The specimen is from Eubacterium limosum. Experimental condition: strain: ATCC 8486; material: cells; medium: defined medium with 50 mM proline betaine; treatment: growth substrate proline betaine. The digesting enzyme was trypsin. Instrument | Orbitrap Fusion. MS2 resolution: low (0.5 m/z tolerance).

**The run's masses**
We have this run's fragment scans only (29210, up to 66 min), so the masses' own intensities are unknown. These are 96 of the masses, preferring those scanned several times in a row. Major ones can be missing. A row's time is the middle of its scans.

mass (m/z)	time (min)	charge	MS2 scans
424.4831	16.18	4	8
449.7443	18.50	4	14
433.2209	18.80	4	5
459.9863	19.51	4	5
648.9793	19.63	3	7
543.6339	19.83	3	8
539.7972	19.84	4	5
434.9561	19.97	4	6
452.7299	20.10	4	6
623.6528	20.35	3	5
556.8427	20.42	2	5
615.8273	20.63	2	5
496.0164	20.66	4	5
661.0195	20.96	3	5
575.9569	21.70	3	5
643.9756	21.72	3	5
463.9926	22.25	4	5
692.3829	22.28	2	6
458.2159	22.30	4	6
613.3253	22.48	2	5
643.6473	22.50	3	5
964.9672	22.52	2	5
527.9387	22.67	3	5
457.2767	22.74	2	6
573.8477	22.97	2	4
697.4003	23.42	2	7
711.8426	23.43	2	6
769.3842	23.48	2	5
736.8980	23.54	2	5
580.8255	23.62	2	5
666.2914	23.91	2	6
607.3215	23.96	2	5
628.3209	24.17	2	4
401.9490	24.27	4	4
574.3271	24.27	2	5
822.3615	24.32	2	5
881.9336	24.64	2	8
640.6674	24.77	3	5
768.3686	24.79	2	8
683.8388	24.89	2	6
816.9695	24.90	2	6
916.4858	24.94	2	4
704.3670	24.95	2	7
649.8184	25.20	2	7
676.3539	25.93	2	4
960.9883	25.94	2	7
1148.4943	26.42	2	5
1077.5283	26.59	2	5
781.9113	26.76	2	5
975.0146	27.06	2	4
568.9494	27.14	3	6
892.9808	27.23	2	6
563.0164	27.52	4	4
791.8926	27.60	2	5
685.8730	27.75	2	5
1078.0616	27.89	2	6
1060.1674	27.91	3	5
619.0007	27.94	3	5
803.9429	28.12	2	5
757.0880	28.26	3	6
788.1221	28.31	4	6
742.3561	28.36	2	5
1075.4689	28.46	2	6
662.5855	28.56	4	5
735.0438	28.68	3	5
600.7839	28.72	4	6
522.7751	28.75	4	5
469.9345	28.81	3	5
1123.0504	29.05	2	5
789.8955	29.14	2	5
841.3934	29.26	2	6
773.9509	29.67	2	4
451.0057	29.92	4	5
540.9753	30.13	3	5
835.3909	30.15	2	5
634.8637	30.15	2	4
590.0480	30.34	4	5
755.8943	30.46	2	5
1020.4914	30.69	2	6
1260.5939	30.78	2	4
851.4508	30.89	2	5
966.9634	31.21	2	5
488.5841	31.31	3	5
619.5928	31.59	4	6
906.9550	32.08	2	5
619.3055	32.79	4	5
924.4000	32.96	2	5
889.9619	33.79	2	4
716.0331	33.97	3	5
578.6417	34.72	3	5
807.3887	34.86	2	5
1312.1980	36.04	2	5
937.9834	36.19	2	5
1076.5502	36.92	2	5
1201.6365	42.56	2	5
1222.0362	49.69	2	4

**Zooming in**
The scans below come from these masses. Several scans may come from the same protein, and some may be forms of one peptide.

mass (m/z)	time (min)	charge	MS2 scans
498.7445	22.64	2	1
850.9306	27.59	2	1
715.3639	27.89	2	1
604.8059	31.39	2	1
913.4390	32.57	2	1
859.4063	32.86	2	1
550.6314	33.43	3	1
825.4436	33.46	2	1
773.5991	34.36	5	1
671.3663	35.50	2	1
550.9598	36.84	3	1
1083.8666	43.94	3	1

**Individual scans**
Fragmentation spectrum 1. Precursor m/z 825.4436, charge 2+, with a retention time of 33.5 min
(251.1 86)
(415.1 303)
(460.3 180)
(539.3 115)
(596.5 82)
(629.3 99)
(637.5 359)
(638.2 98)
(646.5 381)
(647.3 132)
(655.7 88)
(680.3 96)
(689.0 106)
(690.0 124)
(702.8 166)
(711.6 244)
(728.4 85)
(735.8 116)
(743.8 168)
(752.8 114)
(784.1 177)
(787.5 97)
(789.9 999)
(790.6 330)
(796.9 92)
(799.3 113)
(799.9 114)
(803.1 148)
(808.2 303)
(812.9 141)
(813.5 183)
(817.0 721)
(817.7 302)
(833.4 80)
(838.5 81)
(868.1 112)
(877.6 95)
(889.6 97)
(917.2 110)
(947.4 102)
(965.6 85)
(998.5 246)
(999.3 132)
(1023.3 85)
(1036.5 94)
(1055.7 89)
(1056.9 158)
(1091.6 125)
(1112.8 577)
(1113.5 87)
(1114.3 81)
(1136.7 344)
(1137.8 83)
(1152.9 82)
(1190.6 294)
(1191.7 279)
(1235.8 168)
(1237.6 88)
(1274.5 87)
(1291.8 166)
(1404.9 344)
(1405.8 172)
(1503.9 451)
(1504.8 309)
Assigned peaks: {"460.3": "y4+", "833.4": "y7+ +PFE", "1136.7": "y9+ +FR", "1235.8": "y10+ +V", "711.6": "y11++ +W", "415.1": "b3+ +NNW", "1190.6": "b9+", "1291.8": "b10+ +T", "646.5": "b10++", "1404.9": "b11+ +L", "1503.9": "b12+ +V", "1274.5": "b10-NH3+", "1137.8": "y9+ M+1", "1191.7": "b9+ M+1", "1405.8": "b11+ M+1", "1504.8": "b12+ M+1"}
Ranked matches: {"NNWVFRPFETLVK": 0.99}
Protein: V-type ATPase 116kDa subunit family protein (PTZ04_07140, A0ABT5UM72)

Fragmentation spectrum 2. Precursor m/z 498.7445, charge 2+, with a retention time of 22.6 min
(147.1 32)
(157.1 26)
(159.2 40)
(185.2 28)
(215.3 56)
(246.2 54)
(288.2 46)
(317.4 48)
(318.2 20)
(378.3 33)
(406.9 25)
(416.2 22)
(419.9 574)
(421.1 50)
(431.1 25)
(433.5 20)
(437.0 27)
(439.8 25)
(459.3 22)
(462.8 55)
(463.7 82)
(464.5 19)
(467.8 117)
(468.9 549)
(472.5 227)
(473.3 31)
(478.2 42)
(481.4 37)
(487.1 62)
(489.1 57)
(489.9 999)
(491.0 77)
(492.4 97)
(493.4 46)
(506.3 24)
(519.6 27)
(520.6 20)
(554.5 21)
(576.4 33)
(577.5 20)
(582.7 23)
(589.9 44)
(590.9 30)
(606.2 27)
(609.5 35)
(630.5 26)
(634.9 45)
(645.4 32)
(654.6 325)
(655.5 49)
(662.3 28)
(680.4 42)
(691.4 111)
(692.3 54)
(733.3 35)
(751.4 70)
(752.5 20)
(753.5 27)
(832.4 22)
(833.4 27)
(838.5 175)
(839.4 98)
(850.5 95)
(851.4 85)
Assigned peaks: no ion series assigned
Ranked matches: unassigned

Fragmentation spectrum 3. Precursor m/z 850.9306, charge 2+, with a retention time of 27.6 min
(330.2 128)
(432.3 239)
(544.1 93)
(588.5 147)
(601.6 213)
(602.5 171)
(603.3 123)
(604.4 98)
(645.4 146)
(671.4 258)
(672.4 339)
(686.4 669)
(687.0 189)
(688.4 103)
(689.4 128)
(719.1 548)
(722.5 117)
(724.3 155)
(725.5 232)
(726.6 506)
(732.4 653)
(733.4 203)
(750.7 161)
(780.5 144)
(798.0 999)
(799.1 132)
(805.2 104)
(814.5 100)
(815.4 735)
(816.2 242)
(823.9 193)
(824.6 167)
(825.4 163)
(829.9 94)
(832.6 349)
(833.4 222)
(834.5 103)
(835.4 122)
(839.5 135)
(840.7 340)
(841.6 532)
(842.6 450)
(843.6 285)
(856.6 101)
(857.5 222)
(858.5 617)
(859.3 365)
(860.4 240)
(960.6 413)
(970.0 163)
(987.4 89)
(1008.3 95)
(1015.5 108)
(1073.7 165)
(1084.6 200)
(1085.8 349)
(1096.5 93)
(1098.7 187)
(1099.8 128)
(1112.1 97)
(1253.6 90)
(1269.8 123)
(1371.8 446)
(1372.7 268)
Assigned peaks: {"432.3": "y4+", "588.5": "y6+ +GV", "645.4": "y7+ +G", "732.4": "y8+ +S", "960.6": "y10+ +DI", "1073.7": "y11+ +L", "1371.8": "y14+ +PNS", "686.4": "y14++", "750.7": "y16++ +GA", "330.2": "b4+", "856.6": "b9+", "1269.8": "b14+", "724.3": "b8-NH3+", "1096.5": "b12-NH3+", "841.6": "prec-H2O++", "733.4": "y8+ M+1", "1372.7": "y14+ M+1"}
Ranked matches: {"NSGAPNSLDISGGVGSLR": 0.99}
Protein: DUF4097 domain-containing protein (B2M23_19755, A0AAC9QXZ9)

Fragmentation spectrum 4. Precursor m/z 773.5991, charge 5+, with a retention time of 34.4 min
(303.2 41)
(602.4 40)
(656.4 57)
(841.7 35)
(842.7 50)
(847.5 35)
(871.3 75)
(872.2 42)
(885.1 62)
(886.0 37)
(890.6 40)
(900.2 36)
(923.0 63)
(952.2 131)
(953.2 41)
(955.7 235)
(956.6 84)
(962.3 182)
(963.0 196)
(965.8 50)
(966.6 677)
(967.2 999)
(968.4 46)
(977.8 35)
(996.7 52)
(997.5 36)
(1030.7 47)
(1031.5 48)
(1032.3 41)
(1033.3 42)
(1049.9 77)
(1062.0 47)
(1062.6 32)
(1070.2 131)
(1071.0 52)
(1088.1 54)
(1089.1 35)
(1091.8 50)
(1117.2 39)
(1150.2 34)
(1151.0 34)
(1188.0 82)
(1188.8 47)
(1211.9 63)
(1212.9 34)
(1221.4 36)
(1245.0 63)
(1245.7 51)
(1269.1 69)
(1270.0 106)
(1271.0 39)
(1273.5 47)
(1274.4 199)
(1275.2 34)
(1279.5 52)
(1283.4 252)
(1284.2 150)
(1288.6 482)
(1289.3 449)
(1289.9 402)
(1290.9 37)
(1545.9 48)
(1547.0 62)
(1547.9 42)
Assigned peaks: no ion series assigned
Ranked matches: no peptide assigned

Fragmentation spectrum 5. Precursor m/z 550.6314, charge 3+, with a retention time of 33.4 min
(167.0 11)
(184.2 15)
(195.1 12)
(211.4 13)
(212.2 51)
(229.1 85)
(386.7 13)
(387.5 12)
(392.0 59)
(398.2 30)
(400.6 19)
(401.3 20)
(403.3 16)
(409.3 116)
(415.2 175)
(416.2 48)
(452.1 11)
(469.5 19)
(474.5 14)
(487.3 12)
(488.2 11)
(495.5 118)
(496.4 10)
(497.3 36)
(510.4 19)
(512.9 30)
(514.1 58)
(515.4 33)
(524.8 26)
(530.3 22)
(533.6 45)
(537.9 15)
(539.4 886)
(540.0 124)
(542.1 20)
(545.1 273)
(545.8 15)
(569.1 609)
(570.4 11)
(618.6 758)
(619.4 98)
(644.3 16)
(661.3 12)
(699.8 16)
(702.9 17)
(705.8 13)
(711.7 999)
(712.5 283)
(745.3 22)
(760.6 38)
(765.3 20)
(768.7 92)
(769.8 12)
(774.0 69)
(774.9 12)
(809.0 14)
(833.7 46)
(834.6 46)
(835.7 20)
The same neutral mass as scan 1, in a different charge state and at about the same time. Shared peaks include scan 1's b3+, y7+ and y11++.
Assigned peaks: {"833.7": "y7+", "495.5": "y8++ +R", "569.1": "y9++ +F", "618.6": "y10++ +V", "711.7": "y11++ +W", "768.7": "y12++ +N", "512.9": "y12+++", "229.1": "b2+ +NN", "415.2": "b3+ +W", "514.1": "b4+ +V", "409.3": "b6++ +FR", "212.2": "b2-NH3+", "398.2": "b3-NH3+", "497.3": "b4-NH3+", "416.2": "b3+ M+1"}
Ranked matches: {"NNWVFRPFETLVK": 0.99}
Protein: V-type ATPase 116kDa subunit family protein (PTZ04_07140, A0ABT5UM72)

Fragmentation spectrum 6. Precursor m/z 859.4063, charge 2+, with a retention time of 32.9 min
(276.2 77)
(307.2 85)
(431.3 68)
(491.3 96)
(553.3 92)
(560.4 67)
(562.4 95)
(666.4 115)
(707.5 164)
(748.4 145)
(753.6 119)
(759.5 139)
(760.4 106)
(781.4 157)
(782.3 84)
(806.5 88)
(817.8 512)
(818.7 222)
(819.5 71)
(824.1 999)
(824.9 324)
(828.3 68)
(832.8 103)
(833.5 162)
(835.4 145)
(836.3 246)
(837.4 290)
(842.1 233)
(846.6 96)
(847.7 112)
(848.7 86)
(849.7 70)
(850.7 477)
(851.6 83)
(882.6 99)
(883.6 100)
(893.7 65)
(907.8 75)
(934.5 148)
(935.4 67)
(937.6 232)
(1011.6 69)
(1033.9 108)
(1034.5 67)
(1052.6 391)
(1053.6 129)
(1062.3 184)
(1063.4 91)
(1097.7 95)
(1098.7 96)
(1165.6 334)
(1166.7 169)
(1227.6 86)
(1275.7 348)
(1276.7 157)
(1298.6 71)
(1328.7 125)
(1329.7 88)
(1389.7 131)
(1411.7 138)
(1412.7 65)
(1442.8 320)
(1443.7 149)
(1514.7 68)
Assigned peaks: {"431.3": "y4+", "560.4": "y5+ +E", "707.5": "y6+ +F", "937.6": "y8+ +TE", "1052.6": "y9+ +D", "1165.6": "y10+ +L", "1328.7": "y11+ +Y", "1442.8": "y12+ +N", "276.2": "b2+ +FQ", "553.3": "b4+ +NY", "666.4": "b5+ +L", "781.4": "b6+ +D", "882.6": "b7+ +T", "1011.6": "b8+ +E", "1514.7": "b12+", "1034.5": "y9-H2O+", "850.7": "prec-H2O++", "782.3": "b6+ M+1", "1053.6": "y9+ M+1", "1166.7": "y10+ M+1", "1329.7": "y11+ M+1", "1443.7": "y12+ M+1"}
Ranked matches: {"FQNYLDTEFENLGK": 0.99}
Protein: V-type ATPase 116kDa subunit family protein (PTZ04_07140, A0ABT5UM72)

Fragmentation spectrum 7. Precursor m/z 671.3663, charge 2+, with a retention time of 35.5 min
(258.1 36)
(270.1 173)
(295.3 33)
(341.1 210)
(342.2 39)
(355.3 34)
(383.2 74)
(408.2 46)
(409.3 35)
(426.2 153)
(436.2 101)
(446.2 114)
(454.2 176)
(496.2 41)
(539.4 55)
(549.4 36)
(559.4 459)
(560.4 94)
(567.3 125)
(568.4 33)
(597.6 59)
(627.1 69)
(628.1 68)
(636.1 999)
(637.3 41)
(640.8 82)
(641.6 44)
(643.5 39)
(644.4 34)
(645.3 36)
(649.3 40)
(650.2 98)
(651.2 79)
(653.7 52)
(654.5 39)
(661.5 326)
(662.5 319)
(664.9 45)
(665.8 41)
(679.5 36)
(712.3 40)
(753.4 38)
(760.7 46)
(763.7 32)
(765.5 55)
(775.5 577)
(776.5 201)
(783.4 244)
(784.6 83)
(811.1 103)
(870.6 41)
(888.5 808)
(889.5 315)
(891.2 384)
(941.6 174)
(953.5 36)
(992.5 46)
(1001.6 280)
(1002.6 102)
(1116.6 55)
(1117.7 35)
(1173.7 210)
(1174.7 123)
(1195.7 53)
Assigned peaks: {"446.2": "y4+", "559.4": "y5+ +L", "775.5": "y7+ +TD", "888.5": "y8+ +L", "1001.6": "y9+ +I", "1116.6": "y10+ +D", "1173.7": "y11+ +G", "636.1": "y12++ +P", "341.1": "b4+", "454.2": "b5+ +I", "567.3": "b6+ +L", "783.4": "b8+ +TD", "953.5": "b10+ +LG", "1195.7": "b12+ +LE", "258.1": "y2-H2O+", "870.6": "y8-H2O+", "436.2": "b5-H2O+", "549.4": "b6-H2O+", "765.5": "b8-H2O+", "426.2": "a5+", "539.4": "a6+", "560.4": "y5+ M+1", "568.4": "b6+ M+1", "776.5": "y7+ M+1", "784.6": "b8+ M+1", "889.5": "y8+ M+1", "1002.6": "y9+ M+1", "1117.7": "y10+ M+1", "1174.7": "y11+ M+1"}
Ranked matches: {"APGDILTDLGLEK": 0.99}
Protein: V-type ATPase 116kDa subunit family protein (PTZ04_07140, A0ABT5UM72)

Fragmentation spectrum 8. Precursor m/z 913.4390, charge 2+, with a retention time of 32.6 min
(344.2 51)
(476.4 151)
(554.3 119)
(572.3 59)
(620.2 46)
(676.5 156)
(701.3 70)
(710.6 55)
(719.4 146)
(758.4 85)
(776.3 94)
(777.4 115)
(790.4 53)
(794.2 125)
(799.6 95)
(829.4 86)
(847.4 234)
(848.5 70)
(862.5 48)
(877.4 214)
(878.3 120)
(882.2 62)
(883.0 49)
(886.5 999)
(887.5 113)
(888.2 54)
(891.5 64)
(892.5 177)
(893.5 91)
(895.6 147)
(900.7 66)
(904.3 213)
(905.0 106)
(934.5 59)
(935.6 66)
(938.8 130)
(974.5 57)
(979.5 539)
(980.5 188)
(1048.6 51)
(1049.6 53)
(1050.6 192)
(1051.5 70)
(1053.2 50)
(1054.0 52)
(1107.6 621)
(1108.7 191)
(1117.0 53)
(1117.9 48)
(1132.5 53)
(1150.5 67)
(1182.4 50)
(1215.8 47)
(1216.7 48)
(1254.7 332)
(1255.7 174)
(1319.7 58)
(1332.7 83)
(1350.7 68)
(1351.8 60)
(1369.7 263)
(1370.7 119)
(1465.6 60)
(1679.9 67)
Assigned peaks: {"476.4": "y4+", "676.5": "y6+ +SI", "777.4": "y7+ +T", "892.5": "y8+ +D", "979.5": "y9+ +S", "1050.6": "y10+ +A", "1107.6": "y11+ +G", "1254.7": "y12+ +F", "1369.7": "y13+ +D", "799.6": "y15++ +DL", "344.2": "b3+ +EVD", "572.3": "b5+ +LD", "719.4": "b6+ +F", "776.3": "b7+ +G", "847.4": "b8+ +A", "934.5": "b9+ +S", "1049.6": "b10+ +D", "1150.5": "b11+ +T", "1350.7": "b13+ +SI", "1465.6": "b14+ +D", "790.4": "y15-H2O++", "554.3": "b5-H2O+", "701.3": "b6-H2O+", "758.4": "b7-H2O+", "829.4": "b8-H2O+", "1132.5": "b11-H2O+", "1332.7": "b13-H2O+", "904.3": "prec-H2O++", "848.5": "b8+ M+1", "893.5": "y8+ M+1", "980.5": "y9+ M+1", "1051.5": "y10+ M+1", "1108.7": "y11+ M+1", "1255.7": "y12+ M+1", "1370.7": "y13+ M+1"}
Ranked matches: {"EVDLDFGASDTSIDTLK": 0.99}
Protein: DUF4097 domain-containing protein (B2M23_19755, A0AAC9QXZ9)

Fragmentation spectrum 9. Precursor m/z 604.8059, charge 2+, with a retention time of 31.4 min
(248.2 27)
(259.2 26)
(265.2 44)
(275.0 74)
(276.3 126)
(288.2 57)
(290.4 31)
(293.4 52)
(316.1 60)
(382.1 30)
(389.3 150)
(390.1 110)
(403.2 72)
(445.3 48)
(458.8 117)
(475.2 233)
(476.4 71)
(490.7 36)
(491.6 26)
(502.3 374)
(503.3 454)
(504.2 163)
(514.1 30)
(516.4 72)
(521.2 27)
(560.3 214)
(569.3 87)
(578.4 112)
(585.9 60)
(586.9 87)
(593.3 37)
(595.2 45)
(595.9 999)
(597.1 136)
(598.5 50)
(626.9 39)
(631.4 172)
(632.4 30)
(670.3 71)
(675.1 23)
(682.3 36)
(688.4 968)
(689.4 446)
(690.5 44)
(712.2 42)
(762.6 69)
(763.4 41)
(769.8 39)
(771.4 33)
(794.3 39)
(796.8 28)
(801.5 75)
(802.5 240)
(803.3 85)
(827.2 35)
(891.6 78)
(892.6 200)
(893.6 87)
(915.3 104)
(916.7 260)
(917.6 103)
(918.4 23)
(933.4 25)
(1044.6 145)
Assigned peaks: {"276.3": "y2+ +EK", "389.3": "y3+ +L", "502.3": "y4+ +I", "631.4": "y5+ +E", "688.4": "y6+ +G", "801.5": "y7+ +L", "916.7": "y8+ +D", "458.8": "y8++", "521.2": "b4+", "578.4": "b5+ +G", "259.2": "y2-NH3+", "503.3": "b4-H2O+", "560.3": "b5-H2O+", "802.5": "b7-H2O+", "1044.6": "b9-H2O+", "265.2": "a2+", "595.9": "prec-H2O++", "504.2": "b4-H2O+ M+1", "632.4": "y5+ M+1", "689.4": "y6+ M+1", "803.3": "b7-H2O+ M+1", "917.6": "y8+ M+1"}
Ranked matches: {"EYDLGEILEK": 0.99}
Protein: V-type ATPase 116kDa subunit family protein (PTZ04_07140, A0ABT5UM72)

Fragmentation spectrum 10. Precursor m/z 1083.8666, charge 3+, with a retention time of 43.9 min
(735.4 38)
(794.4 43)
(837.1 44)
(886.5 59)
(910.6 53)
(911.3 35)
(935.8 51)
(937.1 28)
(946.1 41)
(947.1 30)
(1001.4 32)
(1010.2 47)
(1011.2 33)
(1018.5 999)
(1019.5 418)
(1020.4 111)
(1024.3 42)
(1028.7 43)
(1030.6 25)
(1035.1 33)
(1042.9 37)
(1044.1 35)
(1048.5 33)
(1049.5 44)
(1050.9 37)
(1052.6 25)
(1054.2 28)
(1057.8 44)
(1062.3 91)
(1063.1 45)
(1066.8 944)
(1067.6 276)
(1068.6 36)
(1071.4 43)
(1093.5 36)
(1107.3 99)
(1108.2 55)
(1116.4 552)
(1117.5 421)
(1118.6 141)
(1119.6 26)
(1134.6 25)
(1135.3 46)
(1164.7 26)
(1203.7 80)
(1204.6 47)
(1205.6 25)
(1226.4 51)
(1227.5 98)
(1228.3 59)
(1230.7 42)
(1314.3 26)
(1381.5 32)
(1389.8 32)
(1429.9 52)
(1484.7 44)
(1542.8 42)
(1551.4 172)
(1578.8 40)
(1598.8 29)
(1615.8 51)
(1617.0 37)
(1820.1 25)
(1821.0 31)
Assigned peaks: {"735.4": "y6+", "1018.5": "y9+ +PGE", "1230.7": "y11+ +LV", "1551.4": "y28++", "1203.7": "b10+", "1389.8": "b12+ +GE", "1615.8": "b14+ +LL", "837.1": "b15++ +G", "1820.1": "b16+ +F", "910.6": "b16++", "946.1": "b17++ +A", "1010.2": "b18++ +Q", "1066.8": "b19++ +L", "1116.4": "b20++ +V", "1164.7": "b21++ +P", "1484.7": "b13-H2O+", "1107.3": "b20-H2O++", "1062.3": "a9+", "1019.5": "y9+ M+1", "1204.6": "b10+ M+1", "1617.0": "b14+ M+1", "1821.0": "b16+ M+1"}
Ranked matches: {"FTLPVC[Carbamidomethyl]EENIGELLGFAQLVPGENMVDEK as its M+1 isotope": 0.90}
Protein: V-type ATPase 116kDa subunit family protein (PTZ04_07140, A0ABT5UM72)

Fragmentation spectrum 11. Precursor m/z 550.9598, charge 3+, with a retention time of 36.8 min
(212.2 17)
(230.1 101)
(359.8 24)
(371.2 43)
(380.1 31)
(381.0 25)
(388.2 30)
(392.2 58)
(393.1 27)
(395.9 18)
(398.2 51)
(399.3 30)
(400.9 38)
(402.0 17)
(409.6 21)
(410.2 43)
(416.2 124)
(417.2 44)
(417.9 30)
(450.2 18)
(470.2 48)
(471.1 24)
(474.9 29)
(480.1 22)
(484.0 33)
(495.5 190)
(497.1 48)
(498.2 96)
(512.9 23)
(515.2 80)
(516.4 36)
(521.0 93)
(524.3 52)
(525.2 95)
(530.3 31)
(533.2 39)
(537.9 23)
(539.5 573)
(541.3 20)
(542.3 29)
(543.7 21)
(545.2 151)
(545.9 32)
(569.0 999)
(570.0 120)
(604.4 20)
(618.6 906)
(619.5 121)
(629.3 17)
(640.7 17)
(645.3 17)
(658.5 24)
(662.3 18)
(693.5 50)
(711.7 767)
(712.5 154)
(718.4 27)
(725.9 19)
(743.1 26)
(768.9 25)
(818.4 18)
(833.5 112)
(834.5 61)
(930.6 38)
Relative to scan 5, the neutral mass is about 0.99 Da heavier. The peaks in common include scan 5's y7+, y8++, y9++, y10++, y11++ and y12++.
Assigned peaks: {"833.5": "y7+", "495.5": "y8++ +R", "569.0": "y9++ +F", "618.6": "y10++ +V", "711.7": "y11++ +W", "768.9": "y12++ +N[Deamidated]", "230.1": "b2+ +NN[Deamidated]", "416.2": "b3+ +W", "515.2": "b4+ +V", "662.3": "b5+ +F", "818.4": "b6+ +R", "398.2": "b3-H2O+", "498.2": "b4-NH3+", "388.2": "a3+", "545.2": "prec-H2O+++", "516.4": "b4+ M+1", "834.5": "y7+ M+1"}
Ranked matches: {"NN[Deamidated]WVFRPFETLVK": 0.95}
Protein: V-type ATPase 116kDa subunit family protein (PTZ04_07140, A0ABT5UM72)

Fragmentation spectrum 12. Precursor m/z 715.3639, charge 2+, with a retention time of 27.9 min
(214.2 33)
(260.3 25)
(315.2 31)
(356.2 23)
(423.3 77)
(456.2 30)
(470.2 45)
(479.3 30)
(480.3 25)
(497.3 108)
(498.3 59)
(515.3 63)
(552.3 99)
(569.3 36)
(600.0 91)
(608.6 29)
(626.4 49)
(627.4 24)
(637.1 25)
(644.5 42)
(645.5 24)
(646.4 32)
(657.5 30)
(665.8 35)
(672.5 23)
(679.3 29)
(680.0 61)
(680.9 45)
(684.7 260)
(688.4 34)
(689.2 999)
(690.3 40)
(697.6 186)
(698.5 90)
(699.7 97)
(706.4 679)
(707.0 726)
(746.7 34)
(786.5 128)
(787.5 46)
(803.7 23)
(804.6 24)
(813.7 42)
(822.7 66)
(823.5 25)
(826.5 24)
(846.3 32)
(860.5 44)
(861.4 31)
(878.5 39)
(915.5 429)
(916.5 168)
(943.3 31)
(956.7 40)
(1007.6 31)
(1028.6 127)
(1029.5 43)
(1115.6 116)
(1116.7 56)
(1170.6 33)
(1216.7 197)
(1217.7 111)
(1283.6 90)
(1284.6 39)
Assigned peaks: {"260.3": "y2+ +IK", "423.3": "y3+ +Y", "552.3": "y4+ +E", "786.5": "y6+ +AY", "915.5": "y7+ +E", "1028.6": "y8+ +I", "1115.6": "y9+ +S", "1216.7": "y10+ +T", "665.8": "y11++ +N", "214.2": "b2+ +VN", "315.2": "b3+ +T", "515.3": "b5+ +SI", "644.5": "b6+ +E", "878.5": "b8+ +AY", "1007.6": "b9+ +E", "1170.6": "b10+ +Y", "1283.6": "b11+ +I", "600.0": "y10-H2O++", "497.3": "b5-H2O+", "626.4": "b6-H2O+", "860.5": "b8-H2O+", "706.4": "prec-H2O++", "787.5": "y6+ M+1", "916.5": "y7+ M+1", "1029.5": "y8+ M+1", "1116.7": "y9+ M+1", "1217.7": "y10+ M+1", "1284.6": "b11+ M+1"}
Ranked matches: {"VNTSIEAYEYIK": 0.99}
Protein: V-type ATPase 116kDa subunit family protein (PTZ04_07140, A0ABT5UM72)

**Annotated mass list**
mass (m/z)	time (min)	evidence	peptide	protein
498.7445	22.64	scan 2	no label	-
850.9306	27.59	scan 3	NSGAPNSLDISGGVGSLR	DUF4097 domain-containing protein (A0AAC9QXZ9)
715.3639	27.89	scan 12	VNTSIEAYEYIK	V-type ATPase 116kDa subunit family protein (A0ABT5UM72)
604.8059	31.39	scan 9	EYDLGEILEK	V-type ATPase 116kDa subunit family protein (A0ABT5UM72)
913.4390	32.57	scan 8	EVDLDFGASDTSIDTLK	DUF4097 domain-containing protein (A0AAC9QXZ9)
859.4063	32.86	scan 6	FQNYLDTEFENLGK	V-type ATPase 116kDa subunit family protein (A0ABT5UM72)
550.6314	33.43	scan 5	NNWVFRPFETLVK	V-type ATPase 116kDa subunit family protein (A0ABT5UM72)
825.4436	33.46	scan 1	NNWVFRPFETLVK	V-type ATPase 116kDa subunit family protein (A0ABT5UM72)
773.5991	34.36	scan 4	no label	-
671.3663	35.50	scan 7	APGDILTDLGLEK	V-type ATPase 116kDa subunit family protein (A0ABT5UM72)
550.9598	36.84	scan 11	NN[Deamidated]WVFRPFETLVK	V-type ATPase 116kDa subunit family protein (A0ABT5UM72)
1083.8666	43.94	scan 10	FTLPVC[Carbamidomethyl]EENIGELLGFAQLVPGENMVDEK as its M+1 isotope	V-type ATPase 116kDa subunit family protein (A0ABT5UM72)

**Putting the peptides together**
- Scans 1, 5, 6, 7, 9, 10, 11 and 12: 6 peptides of V-type ATPase 116kDa subunit family protein (PTZ04_07140, A0ABT5UM72). These scans cover residues 45-73, 101-110, 114-127, 135-146, 234-246 and 341-353 of its 655 residues.
- Scans 3 and 8: 2 peptides of DUF4097 domain-containing protein (B2M23_19755, A0AAC9QXZ9). These scans cover residues 138-154 and 260-277 of its 281 residues.